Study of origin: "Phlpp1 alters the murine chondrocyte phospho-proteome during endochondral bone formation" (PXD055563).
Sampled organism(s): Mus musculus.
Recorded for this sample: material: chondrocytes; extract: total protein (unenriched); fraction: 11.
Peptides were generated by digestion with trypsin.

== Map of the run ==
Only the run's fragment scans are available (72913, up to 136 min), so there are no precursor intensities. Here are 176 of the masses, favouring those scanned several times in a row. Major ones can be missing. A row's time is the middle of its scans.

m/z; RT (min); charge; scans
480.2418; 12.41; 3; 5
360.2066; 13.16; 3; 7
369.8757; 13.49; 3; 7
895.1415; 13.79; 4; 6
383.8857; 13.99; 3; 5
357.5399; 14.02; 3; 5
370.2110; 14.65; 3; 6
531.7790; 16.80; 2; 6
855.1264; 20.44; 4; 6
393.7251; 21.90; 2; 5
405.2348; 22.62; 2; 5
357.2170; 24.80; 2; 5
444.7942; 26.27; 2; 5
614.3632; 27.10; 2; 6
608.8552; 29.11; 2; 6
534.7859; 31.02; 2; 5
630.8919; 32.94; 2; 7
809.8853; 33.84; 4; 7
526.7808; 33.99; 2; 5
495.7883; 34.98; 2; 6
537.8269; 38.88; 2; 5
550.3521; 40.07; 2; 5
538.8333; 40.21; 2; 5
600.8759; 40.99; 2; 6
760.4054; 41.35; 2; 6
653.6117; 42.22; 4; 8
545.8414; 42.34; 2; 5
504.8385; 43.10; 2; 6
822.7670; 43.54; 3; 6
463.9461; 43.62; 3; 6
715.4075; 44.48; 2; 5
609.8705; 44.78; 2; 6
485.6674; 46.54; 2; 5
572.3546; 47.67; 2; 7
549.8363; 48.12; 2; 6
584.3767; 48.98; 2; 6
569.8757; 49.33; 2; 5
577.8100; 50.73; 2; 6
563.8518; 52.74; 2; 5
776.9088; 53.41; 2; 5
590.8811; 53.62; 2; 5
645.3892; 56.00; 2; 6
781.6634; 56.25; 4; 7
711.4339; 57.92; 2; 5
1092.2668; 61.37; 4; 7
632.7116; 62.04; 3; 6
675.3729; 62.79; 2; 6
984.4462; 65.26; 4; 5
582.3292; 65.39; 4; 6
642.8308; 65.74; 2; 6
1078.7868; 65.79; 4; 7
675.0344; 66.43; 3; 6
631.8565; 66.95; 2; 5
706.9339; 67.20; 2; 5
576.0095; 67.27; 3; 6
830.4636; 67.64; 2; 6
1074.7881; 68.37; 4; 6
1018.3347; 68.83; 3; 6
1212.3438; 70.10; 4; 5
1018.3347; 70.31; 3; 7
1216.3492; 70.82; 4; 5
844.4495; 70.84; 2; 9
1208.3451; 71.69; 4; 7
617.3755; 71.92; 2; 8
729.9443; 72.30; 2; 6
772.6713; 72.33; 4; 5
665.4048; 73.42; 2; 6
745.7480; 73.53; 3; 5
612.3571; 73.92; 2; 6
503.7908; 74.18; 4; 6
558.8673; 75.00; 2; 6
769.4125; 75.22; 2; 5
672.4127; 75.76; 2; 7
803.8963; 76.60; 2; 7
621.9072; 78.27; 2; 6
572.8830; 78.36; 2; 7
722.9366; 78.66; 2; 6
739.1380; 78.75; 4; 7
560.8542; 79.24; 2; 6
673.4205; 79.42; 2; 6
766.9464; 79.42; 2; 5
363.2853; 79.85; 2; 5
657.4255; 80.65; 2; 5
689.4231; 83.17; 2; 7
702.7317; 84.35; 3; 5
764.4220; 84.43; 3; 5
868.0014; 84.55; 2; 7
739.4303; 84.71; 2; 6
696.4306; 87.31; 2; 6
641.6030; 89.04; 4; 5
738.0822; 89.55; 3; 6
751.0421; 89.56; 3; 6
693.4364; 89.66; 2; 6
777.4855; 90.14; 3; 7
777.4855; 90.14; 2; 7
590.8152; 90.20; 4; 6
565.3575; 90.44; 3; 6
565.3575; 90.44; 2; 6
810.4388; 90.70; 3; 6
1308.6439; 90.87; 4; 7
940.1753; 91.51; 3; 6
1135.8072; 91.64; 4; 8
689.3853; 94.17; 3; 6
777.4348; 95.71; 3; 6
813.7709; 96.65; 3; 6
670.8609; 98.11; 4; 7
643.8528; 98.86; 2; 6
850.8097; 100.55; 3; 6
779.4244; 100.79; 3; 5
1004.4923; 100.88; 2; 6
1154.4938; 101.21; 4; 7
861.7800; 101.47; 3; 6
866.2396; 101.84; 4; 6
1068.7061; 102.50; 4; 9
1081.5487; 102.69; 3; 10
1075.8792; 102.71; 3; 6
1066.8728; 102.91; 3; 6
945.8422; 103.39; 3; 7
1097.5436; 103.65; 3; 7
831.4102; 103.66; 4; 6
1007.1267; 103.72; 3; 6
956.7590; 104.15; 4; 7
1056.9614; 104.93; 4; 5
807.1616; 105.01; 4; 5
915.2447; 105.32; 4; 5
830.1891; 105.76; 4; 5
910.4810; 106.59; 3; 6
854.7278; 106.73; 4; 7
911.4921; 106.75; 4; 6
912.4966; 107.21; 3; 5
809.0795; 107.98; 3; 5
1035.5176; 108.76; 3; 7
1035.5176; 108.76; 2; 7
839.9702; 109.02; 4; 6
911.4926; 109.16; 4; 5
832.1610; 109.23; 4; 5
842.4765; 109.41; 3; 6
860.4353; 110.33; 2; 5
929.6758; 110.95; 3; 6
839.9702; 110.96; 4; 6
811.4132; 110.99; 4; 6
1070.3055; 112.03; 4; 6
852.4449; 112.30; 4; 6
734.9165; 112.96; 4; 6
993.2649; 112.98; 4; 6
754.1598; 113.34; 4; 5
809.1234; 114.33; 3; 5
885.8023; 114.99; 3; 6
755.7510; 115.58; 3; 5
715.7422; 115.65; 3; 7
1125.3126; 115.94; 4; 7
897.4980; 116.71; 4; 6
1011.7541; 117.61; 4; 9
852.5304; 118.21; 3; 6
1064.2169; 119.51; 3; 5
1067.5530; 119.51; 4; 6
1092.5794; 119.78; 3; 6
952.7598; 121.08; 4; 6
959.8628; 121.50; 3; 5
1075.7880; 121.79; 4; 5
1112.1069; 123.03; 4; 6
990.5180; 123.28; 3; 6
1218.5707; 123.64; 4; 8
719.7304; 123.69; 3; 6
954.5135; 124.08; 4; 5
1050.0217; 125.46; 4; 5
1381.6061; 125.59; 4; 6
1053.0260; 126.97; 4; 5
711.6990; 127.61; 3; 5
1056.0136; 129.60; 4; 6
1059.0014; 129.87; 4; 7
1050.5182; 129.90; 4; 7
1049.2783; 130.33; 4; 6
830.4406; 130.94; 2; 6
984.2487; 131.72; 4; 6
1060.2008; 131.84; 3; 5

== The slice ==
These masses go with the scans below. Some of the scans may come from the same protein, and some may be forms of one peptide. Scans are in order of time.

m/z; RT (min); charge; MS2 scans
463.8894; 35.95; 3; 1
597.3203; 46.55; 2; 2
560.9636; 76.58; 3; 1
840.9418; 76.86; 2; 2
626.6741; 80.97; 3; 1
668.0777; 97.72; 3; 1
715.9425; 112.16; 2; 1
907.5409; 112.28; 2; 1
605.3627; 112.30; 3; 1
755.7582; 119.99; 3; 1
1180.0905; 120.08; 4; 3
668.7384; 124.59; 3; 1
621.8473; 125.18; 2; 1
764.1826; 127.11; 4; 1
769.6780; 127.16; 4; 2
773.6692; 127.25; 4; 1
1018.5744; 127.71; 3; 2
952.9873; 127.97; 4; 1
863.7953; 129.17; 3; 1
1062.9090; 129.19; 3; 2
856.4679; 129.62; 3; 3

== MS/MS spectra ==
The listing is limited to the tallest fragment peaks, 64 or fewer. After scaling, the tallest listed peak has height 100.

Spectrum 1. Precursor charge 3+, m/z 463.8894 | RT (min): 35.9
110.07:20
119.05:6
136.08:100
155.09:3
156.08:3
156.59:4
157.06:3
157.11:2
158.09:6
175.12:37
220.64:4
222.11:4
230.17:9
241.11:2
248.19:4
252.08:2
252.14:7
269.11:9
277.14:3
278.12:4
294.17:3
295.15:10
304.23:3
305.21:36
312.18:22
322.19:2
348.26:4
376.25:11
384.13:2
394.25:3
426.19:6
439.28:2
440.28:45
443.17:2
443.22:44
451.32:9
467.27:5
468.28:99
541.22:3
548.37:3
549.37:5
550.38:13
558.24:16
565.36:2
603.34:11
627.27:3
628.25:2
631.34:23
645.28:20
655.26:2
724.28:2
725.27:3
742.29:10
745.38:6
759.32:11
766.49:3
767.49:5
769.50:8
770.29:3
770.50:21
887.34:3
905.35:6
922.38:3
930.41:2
Assigned peaks: 136.08 -> imm(Y); 468.28 -> b1; 440.28 -> a1; 443.22 -> y3; 175.12 -> y1; 305.21 -> intact tag; 631.34 -> b2; 312.18 -> y2; 110.07 -> imm(H); 645.28 -> y5; 558.24 -> y4; 759.32 -> y6; 603.34 -> a2; 742.29 -> y6-NH3; 295.15 -> y2-NH3; 269.11 -> internal-MH; 905.35 -> y7-NH3; 745.38 -> b3; 158.09 -> y1-NH3; 426.19 -> y3-NH3; 156.59 -> y2++; 222.11 -> y3++; 541.22 -> y4-NH3; 294.17 -> y2-H2O; 627.27 -> y5-H2O; 922.38 -> y7; 930.41 -> b5-NH3; 157.11 -> y1-H2O; 628.25 -> y5-NH3; 241.11 -> internal-MH-CO; 384.13 -> internal-DMH
Peptide call: (tmtpro)-YYNSDMHR
Probability correct: 99%
Protein: Spermidine synthase (Srm, Q64674)

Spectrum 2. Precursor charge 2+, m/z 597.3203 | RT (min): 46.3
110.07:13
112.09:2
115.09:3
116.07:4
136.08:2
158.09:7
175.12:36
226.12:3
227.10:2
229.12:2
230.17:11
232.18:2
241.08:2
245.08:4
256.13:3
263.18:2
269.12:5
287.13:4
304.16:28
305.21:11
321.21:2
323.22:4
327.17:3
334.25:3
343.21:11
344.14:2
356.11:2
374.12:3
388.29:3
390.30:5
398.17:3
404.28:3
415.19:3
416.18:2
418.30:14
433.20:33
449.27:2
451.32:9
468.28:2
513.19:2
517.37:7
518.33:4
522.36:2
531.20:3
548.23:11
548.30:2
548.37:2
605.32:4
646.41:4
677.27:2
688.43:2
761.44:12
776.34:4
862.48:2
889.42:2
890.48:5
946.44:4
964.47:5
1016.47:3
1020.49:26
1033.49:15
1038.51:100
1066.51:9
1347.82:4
Assigned peaks: 175.12 -> y1; 433.20 -> y3; 304.16 -> y2; 418.30 -> b1; 761.44 -> b4; 548.23 -> y4; 305.21 -> intact tag; 517.37 -> b2; 158.09 -> y1-NH3; 390.30 -> a1; 890.48 -> b5; 776.34 -> y6; 646.41 -> b3; 287.13 -> y2-NH3; 415.19 -> y3-H2O; 531.20 -> y4-NH3; 374.12 -> internal-EDE; 677.27 -> y5; 356.11 -> internal-EDE-H2O; 112.09 -> imm(R-NH3); 344.14 -> internal-VED; 416.18 -> y3-NH3; 862.48 -> a5
Peptide call: (tmtpro)-LVEDEER
Probability correct: 99%
Protein: Cytoplasmic dynein 1 heavy chain 1 (Dync1h1, Q9JHU4)

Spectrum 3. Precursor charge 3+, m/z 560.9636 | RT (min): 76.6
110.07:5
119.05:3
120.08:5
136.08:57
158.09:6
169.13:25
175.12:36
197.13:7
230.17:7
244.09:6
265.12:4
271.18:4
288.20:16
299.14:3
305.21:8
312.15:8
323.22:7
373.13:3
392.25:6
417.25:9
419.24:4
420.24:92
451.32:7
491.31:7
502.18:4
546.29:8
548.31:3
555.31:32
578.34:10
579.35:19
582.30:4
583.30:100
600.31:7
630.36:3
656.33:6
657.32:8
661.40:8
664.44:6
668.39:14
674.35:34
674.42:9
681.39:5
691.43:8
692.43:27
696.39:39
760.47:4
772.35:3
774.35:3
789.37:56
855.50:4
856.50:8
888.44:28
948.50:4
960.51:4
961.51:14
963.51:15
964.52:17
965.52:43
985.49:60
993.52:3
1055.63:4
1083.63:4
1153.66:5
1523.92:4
Assigned peaks: 583.30 -> b2; 420.24 -> b1; 985.49 -> y8; 136.08 -> imm(Y); 789.37 -> y6; 696.39 -> b3; 175.12 -> y1; 674.35 -> y5; 555.31 -> a2; 888.44 -> y7; 169.13 -> internal-PV-CO; 288.20 -> y2; 668.39 -> a3; 417.25 -> y3; 657.32 -> y5-NH3; 305.21 -> intact tag; 312.15 -> internal-PVD; 546.29 -> y4; 197.13 -> internal-PV; 392.25 -> a1; 244.09 -> internal-DQ; 158.09 -> y1-NH3; 656.33 -> y5-H2O; 271.18 -> y2-NH3; 502.18 -> internal-DQEE; 772.35 -> y6-NH3; 373.13 -> internal-DQE
Peptide call: (tmtpro)-DYIPVDQEELR
Probability correct: 99%
Protein: Cytoplasmic dynein 1 heavy chain 1 (Dync1h1, Q9JHU4)

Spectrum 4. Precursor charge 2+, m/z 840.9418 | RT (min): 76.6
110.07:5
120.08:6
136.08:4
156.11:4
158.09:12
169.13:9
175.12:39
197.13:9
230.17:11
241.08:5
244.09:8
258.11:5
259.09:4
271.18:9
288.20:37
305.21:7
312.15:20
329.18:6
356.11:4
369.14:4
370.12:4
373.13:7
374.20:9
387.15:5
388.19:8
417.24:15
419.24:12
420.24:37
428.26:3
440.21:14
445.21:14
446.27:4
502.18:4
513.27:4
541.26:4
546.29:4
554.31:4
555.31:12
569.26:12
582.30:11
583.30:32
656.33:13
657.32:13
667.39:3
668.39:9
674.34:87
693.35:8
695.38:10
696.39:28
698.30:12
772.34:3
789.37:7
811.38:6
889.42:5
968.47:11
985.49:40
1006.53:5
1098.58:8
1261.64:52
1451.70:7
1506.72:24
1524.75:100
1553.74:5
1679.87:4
Same neutral mass as scan 3, at another charge and at about the same time. The peaks in common include scan 3's b3, y1, y2, y3, y4, y5, y6 and y8.
Assigned peaks: 674.34 -> y5; 1261.64 -> y10; 985.49 -> y8; 175.12 -> y1; 288.20 -> y2; 420.24 -> b1; 583.30 -> b2; 696.39 -> b3; 312.15 -> internal-PVD; 417.24 -> y3; 440.21 -> internal-PVDQ; 656.33 -> y5-H2O; 657.32 -> y5-NH3; 698.30 -> internal-PVDQEE; 158.09 -> y1-NH3; 569.26 -> internal-PVDQE; 555.31 -> a2; 968.47 -> y8-NH3; 271.18 -> y2-NH3; 197.13 -> internal-PV; 668.39 -> a3; 169.13 -> internal-PV-CO; 1098.58 -> y9; 244.09 -> internal-DQ; 789.37 -> y6; 305.21 -> intact tag; 373.13 -> internal-DQE; 241.08 -> internal-EE-H2O; 258.11 -> internal-QE; 387.15 -> internal-QEE; 136.08 -> imm(Y); 369.14 -> internal-QEE-H2O; 546.29 -> y4; 259.09 -> internal-EE; 502.18 -> internal-DQEE; 772.34 -> y6-NH3
Peptide call: (tmtpro)-DYIPVDQEELR
Probability correct: 99%
Protein: Cytoplasmic dynein 1 heavy chain 1 (Dync1h1, Q9JHU4)

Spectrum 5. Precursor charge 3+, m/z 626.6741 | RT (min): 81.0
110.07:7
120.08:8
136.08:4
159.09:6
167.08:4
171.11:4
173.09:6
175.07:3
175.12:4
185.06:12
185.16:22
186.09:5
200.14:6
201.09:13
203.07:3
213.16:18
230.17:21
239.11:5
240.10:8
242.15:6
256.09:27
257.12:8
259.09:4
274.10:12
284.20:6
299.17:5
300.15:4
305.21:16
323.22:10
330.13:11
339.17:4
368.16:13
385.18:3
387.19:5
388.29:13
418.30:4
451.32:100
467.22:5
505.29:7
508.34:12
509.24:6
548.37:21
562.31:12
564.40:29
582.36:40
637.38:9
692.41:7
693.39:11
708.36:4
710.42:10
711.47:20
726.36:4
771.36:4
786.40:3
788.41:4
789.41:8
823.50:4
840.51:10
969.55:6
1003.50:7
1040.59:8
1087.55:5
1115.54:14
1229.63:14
Assigned peaks: 451.32 -> y1; 582.36 -> y2; 256.09 -> b3-H2O; 305.21 -> intact tag; 185.06 -> b2-H2O; 274.10 -> b3; 693.39 -> y3-NH3; 710.42 -> y3; 692.41 -> y3-H2O; 387.19 -> b4; 299.17 -> internal-QVA; 823.50 -> y4; 771.36 -> b7; 385.18 -> internal-QQQ; 175.07 -> a2; 203.07 -> b2
Peptide call: DSAIQQQVANLQMK(tmtpro)
Probability correct: 99%
Protein: Cytoplasmic dynein 1 heavy chain 1 (Dync1h1, Q9JHU4)

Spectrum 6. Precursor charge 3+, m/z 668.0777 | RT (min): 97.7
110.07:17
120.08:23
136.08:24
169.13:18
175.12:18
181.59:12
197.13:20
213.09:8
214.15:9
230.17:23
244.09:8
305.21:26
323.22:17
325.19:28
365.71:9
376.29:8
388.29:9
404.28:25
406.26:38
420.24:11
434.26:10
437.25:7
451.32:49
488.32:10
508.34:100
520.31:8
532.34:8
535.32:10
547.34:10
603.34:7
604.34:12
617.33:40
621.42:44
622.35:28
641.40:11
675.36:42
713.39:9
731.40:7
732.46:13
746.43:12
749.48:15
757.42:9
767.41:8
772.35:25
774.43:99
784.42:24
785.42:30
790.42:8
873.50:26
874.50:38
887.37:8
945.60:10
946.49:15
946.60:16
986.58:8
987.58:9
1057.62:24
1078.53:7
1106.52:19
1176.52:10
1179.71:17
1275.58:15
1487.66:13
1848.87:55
Assigned peaks: 508.34 -> y2; 774.43 -> b5; 451.32 -> y1; 621.42 -> y3; 675.36 -> b4; 406.26 -> b1; 325.19 -> internal-PVQ; 873.50 -> b6; 305.21 -> intact tag; 1057.62 -> b8; 749.48 -> y4; 732.46 -> y4-NH3; 746.43 -> a5; 945.60 -> y6; 987.58 -> b7 M+1; 986.58 -> b7
Peptide call: (tmtpro)-TPN(deam)GVVLAPVQLGK(tmtpro)
Probability correct: 95%
Protein: Cytoplasmic dynein 1 heavy chain 1 (Dync1h1, Q9JHU4)

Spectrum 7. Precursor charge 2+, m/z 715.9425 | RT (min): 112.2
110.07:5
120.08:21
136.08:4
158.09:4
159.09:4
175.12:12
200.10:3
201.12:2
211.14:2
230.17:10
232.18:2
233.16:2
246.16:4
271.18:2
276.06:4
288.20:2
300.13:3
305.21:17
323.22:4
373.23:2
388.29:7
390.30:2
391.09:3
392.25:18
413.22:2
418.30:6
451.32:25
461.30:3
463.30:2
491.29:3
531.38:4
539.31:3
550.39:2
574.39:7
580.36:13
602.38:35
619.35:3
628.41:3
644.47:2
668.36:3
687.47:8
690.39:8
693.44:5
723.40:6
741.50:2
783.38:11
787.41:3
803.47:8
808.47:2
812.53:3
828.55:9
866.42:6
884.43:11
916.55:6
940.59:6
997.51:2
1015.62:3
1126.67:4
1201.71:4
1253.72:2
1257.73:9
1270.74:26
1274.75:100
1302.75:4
Assigned peaks: 305.21 -> intact tag; 175.12 -> y1; 690.39 -> b3; 803.47 -> b4; 940.59 -> y8; 916.55 -> b5; 159.09 -> imm(W); 158.09 -> y1-NH3; 491.29 -> b1; 619.35 -> b2; 812.53 -> y7; 1015.62 -> b6; 628.41 -> y5; 463.30 -> a1; 288.20 -> y2; 271.18 -> y2-NH3; 741.50 -> y6
Peptide call: (tmtpro)-WQALLVQIR
Probability correct: 90%
Protein: Cytoplasmic dynein 1 heavy chain 1 (Dync1h1, Q9JHU4)
Further peaks fit a co-eluting peptide: (tmtpro)-SPLIIFSDC(cam)DLEK(tmtpro) (3+), giving 451.32 -> y1; 580.36 -> y2; 602.38 -> b3; 693.44 -> y3; 808.47 -> y4; 828.55 -> b5

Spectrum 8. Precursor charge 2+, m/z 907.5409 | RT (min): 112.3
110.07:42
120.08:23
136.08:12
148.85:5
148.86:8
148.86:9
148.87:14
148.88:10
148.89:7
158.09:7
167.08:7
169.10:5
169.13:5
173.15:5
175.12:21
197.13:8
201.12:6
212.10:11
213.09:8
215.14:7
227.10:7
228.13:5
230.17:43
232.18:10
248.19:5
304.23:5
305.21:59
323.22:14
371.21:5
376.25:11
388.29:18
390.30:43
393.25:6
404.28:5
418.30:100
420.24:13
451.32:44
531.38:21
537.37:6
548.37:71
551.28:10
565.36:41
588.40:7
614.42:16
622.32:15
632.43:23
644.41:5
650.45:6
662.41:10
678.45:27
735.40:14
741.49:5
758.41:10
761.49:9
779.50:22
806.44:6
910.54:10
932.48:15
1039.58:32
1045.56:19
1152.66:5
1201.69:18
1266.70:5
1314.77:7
Assigned peaks: 418.30 -> b1; 548.37 -> y2; 305.21 -> intact tag; 451.32 -> y1; 390.30 -> a1; 565.36 -> b2; 1039.58 -> b6; 678.45 -> b3; 120.08 -> imm(F); 779.50 -> b4; 212.10 -> internal-NP; 910.54 -> b5; 662.41 -> y3; 761.49 -> b4-H2O; 197.13 -> internal-LT-H2O; 215.14 -> internal-LT; 537.37 -> a2; 650.45 -> a3; 228.13 -> internal-IN; 1266.70 -> b8; 1152.66 -> b7; 644.41 -> y3-H2O
Peptide call: (tmtpro)-LFLTMEINPK(tmtpro)
Probability correct: 99%
Protein: Cytoplasmic dynein 1 heavy chain 1 (Dync1h1, Q9JHU4)

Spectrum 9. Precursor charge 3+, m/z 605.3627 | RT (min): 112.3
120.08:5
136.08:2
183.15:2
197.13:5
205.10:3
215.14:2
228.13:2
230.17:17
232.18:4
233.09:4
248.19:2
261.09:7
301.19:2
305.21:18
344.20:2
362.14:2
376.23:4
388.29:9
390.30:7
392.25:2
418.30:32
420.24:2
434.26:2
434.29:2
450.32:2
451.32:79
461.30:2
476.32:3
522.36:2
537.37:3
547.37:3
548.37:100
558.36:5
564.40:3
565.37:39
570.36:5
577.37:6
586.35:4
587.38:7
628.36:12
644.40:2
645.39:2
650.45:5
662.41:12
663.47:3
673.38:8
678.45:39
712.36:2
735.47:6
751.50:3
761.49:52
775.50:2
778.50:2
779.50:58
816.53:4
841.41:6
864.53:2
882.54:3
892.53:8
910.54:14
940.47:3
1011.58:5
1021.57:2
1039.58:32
The same neutral mass as scan 8, at another charge and at about the same time. Shared peaks include scan 8's b2, b3, b4, b5, b6, y1, y2 and y3.
Assigned peaks: 548.37 -> y2; 451.32 -> y1; 779.50 -> b4; 761.49 -> b4-H2O; 678.45 -> b3; 565.37 -> b2; 418.30 -> b1; 1039.58 -> b6; 305.21 -> intact tag; 910.54 -> b5; 662.41 -> y3; 892.53 -> b5-H2O; 390.30 -> a1; 261.09 -> internal-ME; 197.13 -> internal-LT-H2O; 1011.58 -> a6; 650.45 -> a3; 120.08 -> imm(F); 233.09 -> internal-TM; 537.37 -> a2; 205.10 -> internal-TM-CO; 751.50 -> a4; 882.54 -> a5; 645.39 -> y3-NH3; 362.14 -> internal-TME; 775.50 -> y4; 228.13 -> internal-IN; 644.40 -> y3-H2O; 215.14 -> internal-LT; 434.29 -> y1-NH3; 1021.57 -> b6-H2O
Peptide call: (tmtpro)-LFLTMEINPK(tmtpro)
Probability correct: 99%
Protein: Cytoplasmic dynein 1 heavy chain 1 (Dync1h1, Q9JHU4)

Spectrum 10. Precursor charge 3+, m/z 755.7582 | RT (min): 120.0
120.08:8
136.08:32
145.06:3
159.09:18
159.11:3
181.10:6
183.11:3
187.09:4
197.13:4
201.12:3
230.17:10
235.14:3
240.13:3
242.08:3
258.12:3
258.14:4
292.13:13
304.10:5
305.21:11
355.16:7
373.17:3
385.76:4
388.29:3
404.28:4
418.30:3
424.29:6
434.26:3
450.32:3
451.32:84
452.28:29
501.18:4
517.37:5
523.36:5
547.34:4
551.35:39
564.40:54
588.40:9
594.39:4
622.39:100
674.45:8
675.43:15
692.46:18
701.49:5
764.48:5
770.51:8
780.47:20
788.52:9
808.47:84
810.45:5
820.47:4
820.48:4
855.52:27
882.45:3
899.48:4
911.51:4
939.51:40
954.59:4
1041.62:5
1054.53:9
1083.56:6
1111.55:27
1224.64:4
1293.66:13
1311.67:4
Assigned peaks: 622.39 -> b3; 451.32 -> y1; 808.47 -> b4; 564.40 -> y2; 939.51 -> b5; 551.35 -> b2; 136.08 -> imm(Y); 452.28 -> b1; 855.52 -> y4; 1111.55 -> b7; 780.47 -> a4; 692.46 -> y3; 159.09 -> imm(W); 675.43 -> y3-NH3; 292.13 -> internal-YQ; 1293.66 -> b9-H2O; 305.21 -> intact tag; 1054.53 -> b6; 120.08 -> imm(F); 674.45 -> y3-H2O; 424.29 -> a1; 1083.56 -> a7; 304.10 -> internal-MN(deam)G; 1041.62 -> y6; 523.36 -> a2; 258.14 -> internal-GLS; 954.59 -> y5; 1224.64 -> b8; 1311.67 -> b9; 594.39 -> a3; 911.51 -> a5; 201.12 -> internal-LS; 240.13 -> internal-GLS-H2O; 183.11 -> internal-LS-H2O; 258.12 -> internal-AW; 373.17 -> internal-N(deam)GLS
Peptide call: (tmtpro)-FVAWMN(deam)GLSVYQIK(tmtpro)
Probability correct: 99%
Protein: Cytoplasmic dynein 1 heavy chain 1 (Dync1h1, Q9JHU4)

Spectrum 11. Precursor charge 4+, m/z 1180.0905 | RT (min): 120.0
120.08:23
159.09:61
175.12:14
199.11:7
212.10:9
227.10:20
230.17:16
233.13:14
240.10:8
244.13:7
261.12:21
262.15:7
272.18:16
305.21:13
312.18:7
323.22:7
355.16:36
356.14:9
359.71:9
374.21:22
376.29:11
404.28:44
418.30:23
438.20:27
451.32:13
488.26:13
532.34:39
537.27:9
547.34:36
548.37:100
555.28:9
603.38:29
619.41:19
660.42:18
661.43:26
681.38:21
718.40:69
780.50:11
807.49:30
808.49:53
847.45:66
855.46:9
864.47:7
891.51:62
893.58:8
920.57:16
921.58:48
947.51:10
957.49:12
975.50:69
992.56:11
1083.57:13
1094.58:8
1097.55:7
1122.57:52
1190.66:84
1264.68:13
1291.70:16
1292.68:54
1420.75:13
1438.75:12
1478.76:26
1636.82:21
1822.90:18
Assigned peaks: 1190.66 -> y11; 975.50 -> b6; 718.40 -> b4; 847.45 -> b5; 891.51 -> y8; 159.09 -> imm(W); 1292.68 -> b9; 1122.57 -> b7; 404.28 -> b1; 532.34 -> b2; 355.16 -> internal-PEQ; 603.38 -> b3; 1478.76 -> b10; 120.08 -> imm(F); 374.21 -> internal-PYL; 681.38 -> y6; 261.12 -> internal-PY; 1636.82 -> y15; 227.10 -> internal-PE; 1822.90 -> y16; 1291.70 -> y12; 233.13 -> internal-PY-CO; 175.12 -> y1; 1420.75 -> y13; 305.21 -> intact tag; 1264.68 -> a9; 957.49 -> b6-H2O; 992.56 -> y9; 376.29 -> a1; 947.51 -> a6; 555.28 -> internal-PEQTV; 1094.58 -> a7; 199.11 -> internal-TP; 312.18 -> y2
Peptide call: (tmtpro)-VQADEQFGIWLDSSSPEQTVPYLWSEETPTTPIGQAIHR
Probability correct: 99%
Protein: Cytoplasmic dynein 1 heavy chain 1 (Dync1h1, Q9JHU4)

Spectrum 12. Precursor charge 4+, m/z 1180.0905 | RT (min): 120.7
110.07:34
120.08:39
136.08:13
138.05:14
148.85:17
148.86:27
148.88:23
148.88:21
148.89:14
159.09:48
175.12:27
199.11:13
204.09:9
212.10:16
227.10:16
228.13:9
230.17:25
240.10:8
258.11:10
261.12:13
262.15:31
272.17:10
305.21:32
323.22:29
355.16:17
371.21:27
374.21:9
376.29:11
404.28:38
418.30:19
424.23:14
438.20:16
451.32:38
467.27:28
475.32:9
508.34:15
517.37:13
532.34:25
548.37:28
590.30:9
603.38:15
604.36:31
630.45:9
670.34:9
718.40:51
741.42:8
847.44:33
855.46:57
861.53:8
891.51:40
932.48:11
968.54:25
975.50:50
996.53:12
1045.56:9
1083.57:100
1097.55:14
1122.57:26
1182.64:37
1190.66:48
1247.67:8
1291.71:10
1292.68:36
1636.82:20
Same precursor as scan 11. Shared peaks include that scan's b6, b7, b9, y1, y8, y11, y12 and y15.
Assigned peaks: 718.40 -> b4; 975.50 -> b6; 159.09 -> imm(W); 1190.66 -> y11; 891.51 -> y8; 120.08 -> imm(F); 404.28 -> b1; 1292.68 -> b9; 110.07 -> imm(H); 847.44 -> b5; 305.21 -> intact tag; 175.12 -> y1; 1122.57 -> b7; 532.34 -> b2; 1636.82 -> y15; 355.16 -> internal-PEQ; 603.38 -> b3; 136.08 -> imm(Y); 376.29 -> a1; 1291.71 -> y12; 374.21 -> internal-PYL
Peptide call: (tmtpro)-VQADEQFGIWLDSSSPEQTVPYLWSEETPTTPIGQAIHR
Probability correct: 90%
Protein: Cytoplasmic dynein 1 heavy chain 1 (Dync1h1, Q9JHU4)

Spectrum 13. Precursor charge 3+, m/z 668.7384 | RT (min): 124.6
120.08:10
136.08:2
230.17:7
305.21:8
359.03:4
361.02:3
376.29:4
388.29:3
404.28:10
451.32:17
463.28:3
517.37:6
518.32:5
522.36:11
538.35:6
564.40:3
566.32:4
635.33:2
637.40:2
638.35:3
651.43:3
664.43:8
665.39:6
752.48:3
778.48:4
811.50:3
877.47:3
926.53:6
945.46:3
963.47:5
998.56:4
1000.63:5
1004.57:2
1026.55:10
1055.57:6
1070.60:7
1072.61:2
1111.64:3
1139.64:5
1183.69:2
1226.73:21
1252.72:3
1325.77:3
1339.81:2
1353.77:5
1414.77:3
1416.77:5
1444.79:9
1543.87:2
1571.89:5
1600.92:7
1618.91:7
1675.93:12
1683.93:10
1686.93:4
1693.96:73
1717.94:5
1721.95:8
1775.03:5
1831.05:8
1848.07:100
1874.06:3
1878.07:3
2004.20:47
Assigned peaks: 2004.20 -> precursor; 1226.73 -> y8; 451.32 -> y1; 1026.55 -> b6; 120.08 -> imm(F); 404.28 -> b1; 305.21 -> intact tag; 1600.92 -> y11; 538.35 -> y2; 665.39 -> b3; 1139.64 -> b7; 1353.77 -> b9; 518.32 -> b2; 778.48 -> b4; 376.29 -> a1; 998.56 -> a6; 1111.64 -> a7; 752.48 -> y4; 1325.77 -> a9; 1252.72 -> b8; 651.43 -> y3; 1339.81 -> y9; 637.40 -> a3
Peptide call: (tmtpro)-VNFLPEIITLSK(tmtpro) with a sodium ion in place of a proton (+21.982 Da); the site is not settled
Probability correct: 90%
Protein: Cytoplasmic dynein 1 heavy chain 1 (Dync1h1, Q9JHU4)

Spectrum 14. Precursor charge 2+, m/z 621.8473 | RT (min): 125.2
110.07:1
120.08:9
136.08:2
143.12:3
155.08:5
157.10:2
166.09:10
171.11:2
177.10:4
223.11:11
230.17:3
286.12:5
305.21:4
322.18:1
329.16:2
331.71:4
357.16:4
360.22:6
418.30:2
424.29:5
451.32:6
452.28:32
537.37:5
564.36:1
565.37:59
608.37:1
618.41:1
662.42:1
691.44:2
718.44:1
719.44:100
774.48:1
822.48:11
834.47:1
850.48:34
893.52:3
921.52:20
Assigned peaks: 719.44 -> b4; 565.37 -> b2; 850.48 -> b5; 452.28 -> b1; 921.52 -> b6; 223.11 -> y2; 822.48 -> a5; 166.09 -> y1; 120.08 -> imm(F); 424.29 -> a1; 537.37 -> a2; 155.08 -> internal-PG; 286.12 -> internal-PGM; 357.16 -> internal-PGMA; 305.21 -> intact tag; 143.12 -> internal-AV-CO; 893.52 -> a6; 157.10 -> internal-VG; 171.11 -> internal-AV; 691.44 -> a4; 662.42 -> b3; 322.18 -> y3
Peptide call: (tmtpro)-FLPGMAVGF
Probability correct: 99%
Protein: Spermidine synthase (Srm, Q64674)

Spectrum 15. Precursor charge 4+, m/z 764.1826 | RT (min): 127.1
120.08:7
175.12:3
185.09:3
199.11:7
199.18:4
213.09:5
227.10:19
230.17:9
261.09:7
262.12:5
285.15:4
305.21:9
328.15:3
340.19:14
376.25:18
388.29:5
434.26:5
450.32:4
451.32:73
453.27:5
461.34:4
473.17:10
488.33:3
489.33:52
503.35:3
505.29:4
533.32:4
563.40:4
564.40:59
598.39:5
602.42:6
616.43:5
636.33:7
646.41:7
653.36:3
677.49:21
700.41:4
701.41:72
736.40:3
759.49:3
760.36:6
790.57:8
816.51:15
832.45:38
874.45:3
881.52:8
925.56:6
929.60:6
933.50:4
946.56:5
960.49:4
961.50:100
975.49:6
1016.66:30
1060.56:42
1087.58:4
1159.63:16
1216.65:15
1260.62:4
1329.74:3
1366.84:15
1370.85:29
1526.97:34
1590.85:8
Assigned peaks: 961.50 -> b6; 451.32 -> y1; 701.41 -> b4; 564.40 -> y2; 489.33 -> b2; 1060.56 -> b7; 832.45 -> b5; 1016.66 -> y6; 677.49 -> y3; 227.10 -> internal-PE; 376.25 -> b1; 1159.63 -> b8; 1216.65 -> b9; 340.19 -> internal-PEL; 473.17 -> internal-PDME; 305.21 -> intact tag; 1590.85 -> b12; 790.57 -> y4; 261.09 -> internal-ME; 120.08 -> imm(F); 199.11 -> internal-TP; 213.09 -> internal-PD; 453.27 -> internal-PELL; 262.12 -> internal-NF; 933.50 -> a6; 461.34 -> a2; 285.15 -> internal-GLN; 1329.74 -> b10; 185.09 -> internal-PD-CO; 328.15 -> internal-TPE
Peptide call: (tmtpro)-ALPDMEVVGLNFSSATTPELLLK(tmtpro)
Probability correct: 99%
Protein: Cytoplasmic dynein 1 heavy chain 1 (Dync1h1, Q9JHU4)

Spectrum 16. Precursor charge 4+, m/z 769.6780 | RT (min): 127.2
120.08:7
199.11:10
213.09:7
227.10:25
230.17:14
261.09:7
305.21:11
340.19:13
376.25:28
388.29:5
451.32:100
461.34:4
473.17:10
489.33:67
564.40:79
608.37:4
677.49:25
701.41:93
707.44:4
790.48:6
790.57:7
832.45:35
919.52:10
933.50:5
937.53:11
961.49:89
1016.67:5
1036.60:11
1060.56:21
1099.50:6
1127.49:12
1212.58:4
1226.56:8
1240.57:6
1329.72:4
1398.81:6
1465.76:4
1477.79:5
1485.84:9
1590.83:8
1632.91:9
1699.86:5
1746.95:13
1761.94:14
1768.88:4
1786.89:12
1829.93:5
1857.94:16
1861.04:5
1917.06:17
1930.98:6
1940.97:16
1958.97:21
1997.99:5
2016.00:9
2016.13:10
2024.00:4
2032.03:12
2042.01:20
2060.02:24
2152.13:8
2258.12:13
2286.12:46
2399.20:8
Assigned peaks: no assignments
Peptide call: none found

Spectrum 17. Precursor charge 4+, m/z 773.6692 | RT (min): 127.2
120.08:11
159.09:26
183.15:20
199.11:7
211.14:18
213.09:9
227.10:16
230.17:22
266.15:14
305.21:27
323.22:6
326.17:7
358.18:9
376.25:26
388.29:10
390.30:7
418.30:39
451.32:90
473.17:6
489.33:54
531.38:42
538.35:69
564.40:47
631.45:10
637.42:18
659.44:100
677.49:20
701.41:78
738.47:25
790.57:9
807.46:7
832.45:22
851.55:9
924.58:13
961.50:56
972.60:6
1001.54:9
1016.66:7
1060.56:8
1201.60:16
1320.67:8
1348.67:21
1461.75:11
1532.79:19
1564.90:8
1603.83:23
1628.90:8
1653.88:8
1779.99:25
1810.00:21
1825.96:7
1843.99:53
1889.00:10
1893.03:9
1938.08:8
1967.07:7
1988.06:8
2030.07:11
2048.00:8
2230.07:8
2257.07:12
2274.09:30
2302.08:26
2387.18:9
Assigned peaks: 451.32 -> y1; 701.41 -> b4; 961.50 -> b6; 489.33 -> b2; 564.40 -> y2; 2274.09 -> a19; 305.21 -> intact tag; 376.25 -> b1; 2302.08 -> b19; 832.45 -> b5; 677.49 -> y3; 120.08 -> imm(F); 790.57 -> y4; 1060.56 -> b7; 326.17 -> internal-LPD; 473.17 -> internal-PDME
Peptide call: (tmtpro)-ALPDMEVVGLNFSSATTPELLLK(tmtpro) with a calcium ion in place of two protons (+37.947 Da) (unlocalised)
Probability correct: 40%
Protein: Cytoplasmic dynein 1 heavy chain 1 (Dync1h1, Q9JHU4), if the peptide is right

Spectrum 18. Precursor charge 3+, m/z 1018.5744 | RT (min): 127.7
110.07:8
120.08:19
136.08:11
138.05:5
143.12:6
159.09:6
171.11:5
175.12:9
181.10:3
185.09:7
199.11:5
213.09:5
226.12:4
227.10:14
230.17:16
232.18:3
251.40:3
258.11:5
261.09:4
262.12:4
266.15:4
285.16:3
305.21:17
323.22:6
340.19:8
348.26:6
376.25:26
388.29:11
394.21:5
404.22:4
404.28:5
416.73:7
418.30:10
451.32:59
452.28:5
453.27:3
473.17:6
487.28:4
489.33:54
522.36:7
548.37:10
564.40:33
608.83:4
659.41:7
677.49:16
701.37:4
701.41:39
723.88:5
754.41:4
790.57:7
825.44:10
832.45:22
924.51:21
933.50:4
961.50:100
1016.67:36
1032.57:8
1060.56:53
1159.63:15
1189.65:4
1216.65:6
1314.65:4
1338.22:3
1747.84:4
The same neutral mass as scan 15, at another charge. Recurring here: scan 15's b7, b8, b9, y1, y2, y3, y4 and y6.
Assigned peaks: 961.50 -> b6; 451.32 -> y1; 489.33 -> b2; 1060.56 -> b7; 701.41 -> b4; 1016.67 -> y6; 564.40 -> y2; 376.25 -> b1; 832.45 -> b5; 120.08 -> imm(F); 305.21 -> intact tag; 677.49 -> y3; 1159.63 -> b8; 227.10 -> internal-PE; 1032.57 -> a7; 340.19 -> internal-PEL; 790.57 -> y4; 185.09 -> internal-PD-CO; 1216.65 -> b9; 473.17 -> internal-PDME; 143.12 -> internal-GL-CO; 348.26 -> a1; 171.11 -> internal-GL; 199.11 -> internal-TP; 213.09 -> internal-PD; 262.12 -> internal-NF; 261.09 -> internal-ME; 933.50 -> a6; 181.10 -> internal-TP-H2O; 285.16 -> internal-GLN; 453.27 -> internal-PELL
Peptide call: (tmtpro)-ALPDMEVVGLNFSSATTPELLLK(tmtpro)
Probability correct: 99%
Protein: Cytoplasmic dynein 1 heavy chain 1 (Dync1h1, Q9JHU4)

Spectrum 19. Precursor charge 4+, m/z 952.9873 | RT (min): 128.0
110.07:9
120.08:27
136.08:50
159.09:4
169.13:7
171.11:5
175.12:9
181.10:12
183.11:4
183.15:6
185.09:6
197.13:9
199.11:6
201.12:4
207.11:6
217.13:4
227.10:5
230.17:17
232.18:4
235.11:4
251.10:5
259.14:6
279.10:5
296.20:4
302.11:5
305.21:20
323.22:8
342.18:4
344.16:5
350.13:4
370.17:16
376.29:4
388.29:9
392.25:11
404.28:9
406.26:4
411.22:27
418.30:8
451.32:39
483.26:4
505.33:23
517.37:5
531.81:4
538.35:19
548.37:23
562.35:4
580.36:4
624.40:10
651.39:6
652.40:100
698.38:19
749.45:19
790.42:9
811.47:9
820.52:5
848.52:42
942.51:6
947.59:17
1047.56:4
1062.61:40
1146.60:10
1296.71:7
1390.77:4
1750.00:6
Assigned peaks: 652.40 -> b3; 136.08 -> imm(Y); 848.52 -> b5; 1062.61 -> b7; 451.32 -> y1; 120.08 -> imm(F); 411.22 -> internal-PVVD; 505.33 -> b2; 305.21 -> intact tag; 749.45 -> b4; 698.38 -> y3; 538.35 -> y2; 947.59 -> b6; 370.17 -> internal-PSGQ; 181.10 -> internal-PT-H2O; 392.25 -> b1; 1146.60 -> y7; 624.40 -> a3; 197.13 -> internal-PV; 811.47 -> y4; 169.13 -> internal-PV-CO; 1296.71 -> b9; 199.11 -> internal-PT; 185.09 -> internal-PS; 942.51 -> y5; 207.11 -> internal-YA-CO; 251.10 -> internal-DY-CO; 279.10 -> internal-DY; 820.52 -> a5; 171.11 -> internal-IG; 296.20 -> internal-PVV; 350.13 -> internal-DYA; 201.12 -> internal-SI; 483.26 -> internal-PSGQI; 235.11 -> internal-YA; 183.11 -> internal-SI-H2O
Peptide call: (tmtpro)-SLFPVVDYAYC(cam)SIPTYPSGQIGFMLC(cam)SK(tmtpro)
Probability correct: 99%
Protein: Spermidine synthase (Srm, Q64674)

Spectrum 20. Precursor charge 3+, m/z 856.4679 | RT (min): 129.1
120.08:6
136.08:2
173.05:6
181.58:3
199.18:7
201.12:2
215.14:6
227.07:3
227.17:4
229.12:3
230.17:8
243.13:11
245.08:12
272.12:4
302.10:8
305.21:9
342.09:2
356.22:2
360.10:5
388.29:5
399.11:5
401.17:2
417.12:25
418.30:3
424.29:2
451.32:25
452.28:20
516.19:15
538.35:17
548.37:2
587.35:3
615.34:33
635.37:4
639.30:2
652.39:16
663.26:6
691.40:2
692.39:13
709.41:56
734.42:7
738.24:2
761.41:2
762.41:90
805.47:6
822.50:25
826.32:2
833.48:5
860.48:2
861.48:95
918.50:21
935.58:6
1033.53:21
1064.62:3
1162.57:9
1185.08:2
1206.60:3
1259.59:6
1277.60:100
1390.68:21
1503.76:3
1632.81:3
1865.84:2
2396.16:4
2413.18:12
Assigned peaks: 1277.60 -> b8; 861.48 -> b4; 762.41 -> b3; 709.41 -> y4; 615.34 -> b2; 822.50 -> y5; 417.12 -> internal-GDED; 451.32 -> y1; 1033.53 -> b6; 1390.68 -> b9; 918.50 -> b5; 452.28 -> b1; 538.35 -> y2; 652.39 -> y3; 692.39 -> y4-NH3; 245.08 -> internal-DE; 243.13 -> internal-LE; 1162.57 -> b7; 305.21 -> intact tag; 302.10 -> internal-GDE; 734.42 -> a3; 199.18 -> internal-LL-CO; 935.58 -> y6; 215.14 -> internal-LE-CO; 120.08 -> imm(F); 1259.59 -> b8-H2O; 173.05 -> internal-GD; 805.47 -> y5-NH3; 833.48 -> a4; 360.10 -> internal-DED; 272.12 -> internal-VGD; 635.37 -> y3-NH3; 227.17 -> internal-LL; 1632.81 -> b11; 587.35 -> a2; 227.07 -> internal-DE-H2O; 1503.76 -> b10; 1064.62 -> y7; 229.12 -> internal-DL; 424.29 -> a1; 356.22 -> internal-LLE; 201.12 -> internal-DL-CO; 136.08 -> imm(Y); 401.17 -> internal-VGDE; 342.09 -> internal-DED-H2O; 691.40 -> y4-H2O
Peptide call: (tmtpro)-FYFVGDEDLLEIIGNSK(tmtpro)
Probability correct: 99%
Protein: Cytoplasmic dynein 1 heavy chain 1 (Dync1h1, Q9JHU4)

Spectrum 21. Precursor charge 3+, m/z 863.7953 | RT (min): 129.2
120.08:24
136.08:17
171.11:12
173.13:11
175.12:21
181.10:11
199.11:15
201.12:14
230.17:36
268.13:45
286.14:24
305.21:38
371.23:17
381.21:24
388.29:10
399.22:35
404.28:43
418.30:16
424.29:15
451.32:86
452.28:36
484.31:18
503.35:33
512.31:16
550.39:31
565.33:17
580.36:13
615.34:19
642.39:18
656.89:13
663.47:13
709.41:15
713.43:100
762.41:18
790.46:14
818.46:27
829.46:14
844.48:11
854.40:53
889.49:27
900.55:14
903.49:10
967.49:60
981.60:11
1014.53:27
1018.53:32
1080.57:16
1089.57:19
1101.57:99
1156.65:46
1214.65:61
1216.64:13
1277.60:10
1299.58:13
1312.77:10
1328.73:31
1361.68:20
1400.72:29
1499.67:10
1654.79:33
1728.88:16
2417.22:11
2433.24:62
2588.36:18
Against scan 20, this peptide measures about 21.98 Da heavier. Recurring here: scan 20's b1, b2, b3, b8, y1 and y4. Shifted by that mass: that scan's b11 to 1654.79.
Assigned peaks: 451.32 -> y1; 305.21 -> intact tag; 452.28 -> b1; 1654.79 -> b11; 120.08 -> imm(F); 615.34 -> b2; 762.41 -> b3; 136.08 -> imm(Y); 1728.88 -> y13; 424.29 -> a1; 709.41 -> y4; 656.89 -> y9++; 1277.60 -> b8; 1312.77 -> y9
Peptide call: (tmtpro)-FYFVGDEDLLEIIGNSK(tmtpro) with a sodium ion in place of a proton (+21.982 Da) (unlocalised)
Probability correct: 90%
Protein: Cytoplasmic dynein 1 heavy chain 1 (Dync1h1, Q9JHU4)

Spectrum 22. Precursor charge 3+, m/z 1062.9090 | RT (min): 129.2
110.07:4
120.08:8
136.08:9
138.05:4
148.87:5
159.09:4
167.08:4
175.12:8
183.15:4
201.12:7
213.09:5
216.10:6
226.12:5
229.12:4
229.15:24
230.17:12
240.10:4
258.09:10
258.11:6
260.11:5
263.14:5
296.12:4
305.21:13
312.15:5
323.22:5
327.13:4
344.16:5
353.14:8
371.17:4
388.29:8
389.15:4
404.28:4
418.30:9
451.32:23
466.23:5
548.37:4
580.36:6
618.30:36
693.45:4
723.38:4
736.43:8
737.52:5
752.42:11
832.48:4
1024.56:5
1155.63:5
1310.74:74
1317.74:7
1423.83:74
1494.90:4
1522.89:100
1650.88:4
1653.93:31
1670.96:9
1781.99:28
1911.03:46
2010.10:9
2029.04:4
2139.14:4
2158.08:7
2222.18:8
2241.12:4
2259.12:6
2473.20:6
Assigned peaks: 1522.89 -> b8; 1423.83 -> b7; 1310.74 -> b6; 1911.03 -> b11; 1653.93 -> b9; 1781.99 -> b10; 229.15 -> y2; 305.21 -> intact tag; 2010.10 -> b12; 136.08 -> imm(Y); 2222.18 -> b14-H2O; 201.12 -> internal-TV; 258.11 -> internal-QE; 216.10 -> internal-SQ; 260.11 -> internal-MQ; 344.16 -> internal-SQQ; 737.52 -> b1; 2139.14 -> b13; 240.10 -> internal-QE-H2O; 389.15 -> internal-MQE; 1494.90 -> a8; 229.12 -> internal-VE
Peptide call: (tmtpro)-K(tmtpro)VEETDIVMQEVETVSQQYLPL
Probability correct: 90%
Protein: Cytoplasmic dynein 1 heavy chain 1 (Dync1h1, Q9JHU4)

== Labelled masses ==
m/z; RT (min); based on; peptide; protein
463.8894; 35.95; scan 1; (tmtpro)-YYNSDMHR; Srm
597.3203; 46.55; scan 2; (tmtpro)-LVEDEER; Dync1h1
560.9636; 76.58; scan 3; (tmtpro)-DYIPVDQEELR; Dync1h1
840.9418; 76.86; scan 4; (tmtpro)-DYIPVDQEELR; Dync1h1
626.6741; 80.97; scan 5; DSAIQQQVANLQMK(tmtpro); Dync1h1
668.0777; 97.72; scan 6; (tmtpro)-TPN(deam)GVVLAPVQLGK(tmtpro); Dync1h1
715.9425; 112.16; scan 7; (tmtpro)-WQALLVQIR; Dync1h1
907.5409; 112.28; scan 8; (tmtpro)-LFLTMEINPK(tmtpro); Dync1h1
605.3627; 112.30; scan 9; (tmtpro)-LFLTMEINPK(tmtpro); Dync1h1
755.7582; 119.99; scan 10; (tmtpro)-FVAWMN(deam)GLSVYQIK(tmtpro); Dync1h1
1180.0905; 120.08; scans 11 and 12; (tmtpro)-VQADEQFGIWLDSSSPEQTVPYLWSEETPTTPIGQAIHR; Dync1h1
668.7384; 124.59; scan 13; (tmtpro)-VNFLPEIITLSK(tmtpro) with a sodium ion in place of a proton (+21.982 Da) (unlocalised); Dync1h1
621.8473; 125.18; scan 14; (tmtpro)-FLPGMAVGF; Srm
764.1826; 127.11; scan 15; (tmtpro)-ALPDMEVVGLNFSSATTPELLLK(tmtpro); Dync1h1
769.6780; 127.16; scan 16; unknown; -
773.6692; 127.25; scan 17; (tmtpro)-ALPDMEVVGLNFSSATTPELLLK(tmtpro) plus a calcium ion in place of two protons (+37.947 Da), site not determined (only a guess); Dync1h1, if the peptide is right
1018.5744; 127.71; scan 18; (tmtpro)-ALPDMEVVGLNFSSATTPELLLK(tmtpro); Dync1h1
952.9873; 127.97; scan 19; (tmtpro)-SLFPVVDYAYC(cam)SIPTYPSGQIGFMLC(cam)SK(tmtpro); Srm
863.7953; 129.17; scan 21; (tmtpro)-FYFVGDEDLLEIIGNSK(tmtpro) + a sodium ion in place of a proton (+21.982 Da) (site open); Dync1h1
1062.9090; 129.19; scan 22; (tmtpro)-K(tmtpro)VEETDIVMQEVETVSQQYLPL; Dync1h1
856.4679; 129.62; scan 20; (tmtpro)-FYFVGDEDLLEIIGNSK(tmtpro); Dync1h1

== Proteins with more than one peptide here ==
- Scans 1, 14 and 19: 3 peptides of Spermidine synthase (Srm, Q64674). These scans cover residues 136-144, 226-253 and 278-285 of its 302 residues.
- Scans 2, 3, 4, 5, 6, 7, 8, 9, 10, 11, 12, 13, 15, 18, 20, 21 and 22: 12 peptides of Cytoplasmic dynein 1 heavy chain 1 (Dync1h1, Q9JHU4). These scans cover residues 735-746, 1077-1085, 1227-1240, 1627-1643, 2609-2631, 2642-2655, 2835-2841, 2878-2888, 2947-2960, 3781-3802, 3949-3987 and 4122-4131 of its 4644 residues. Scan 17 may belong here too.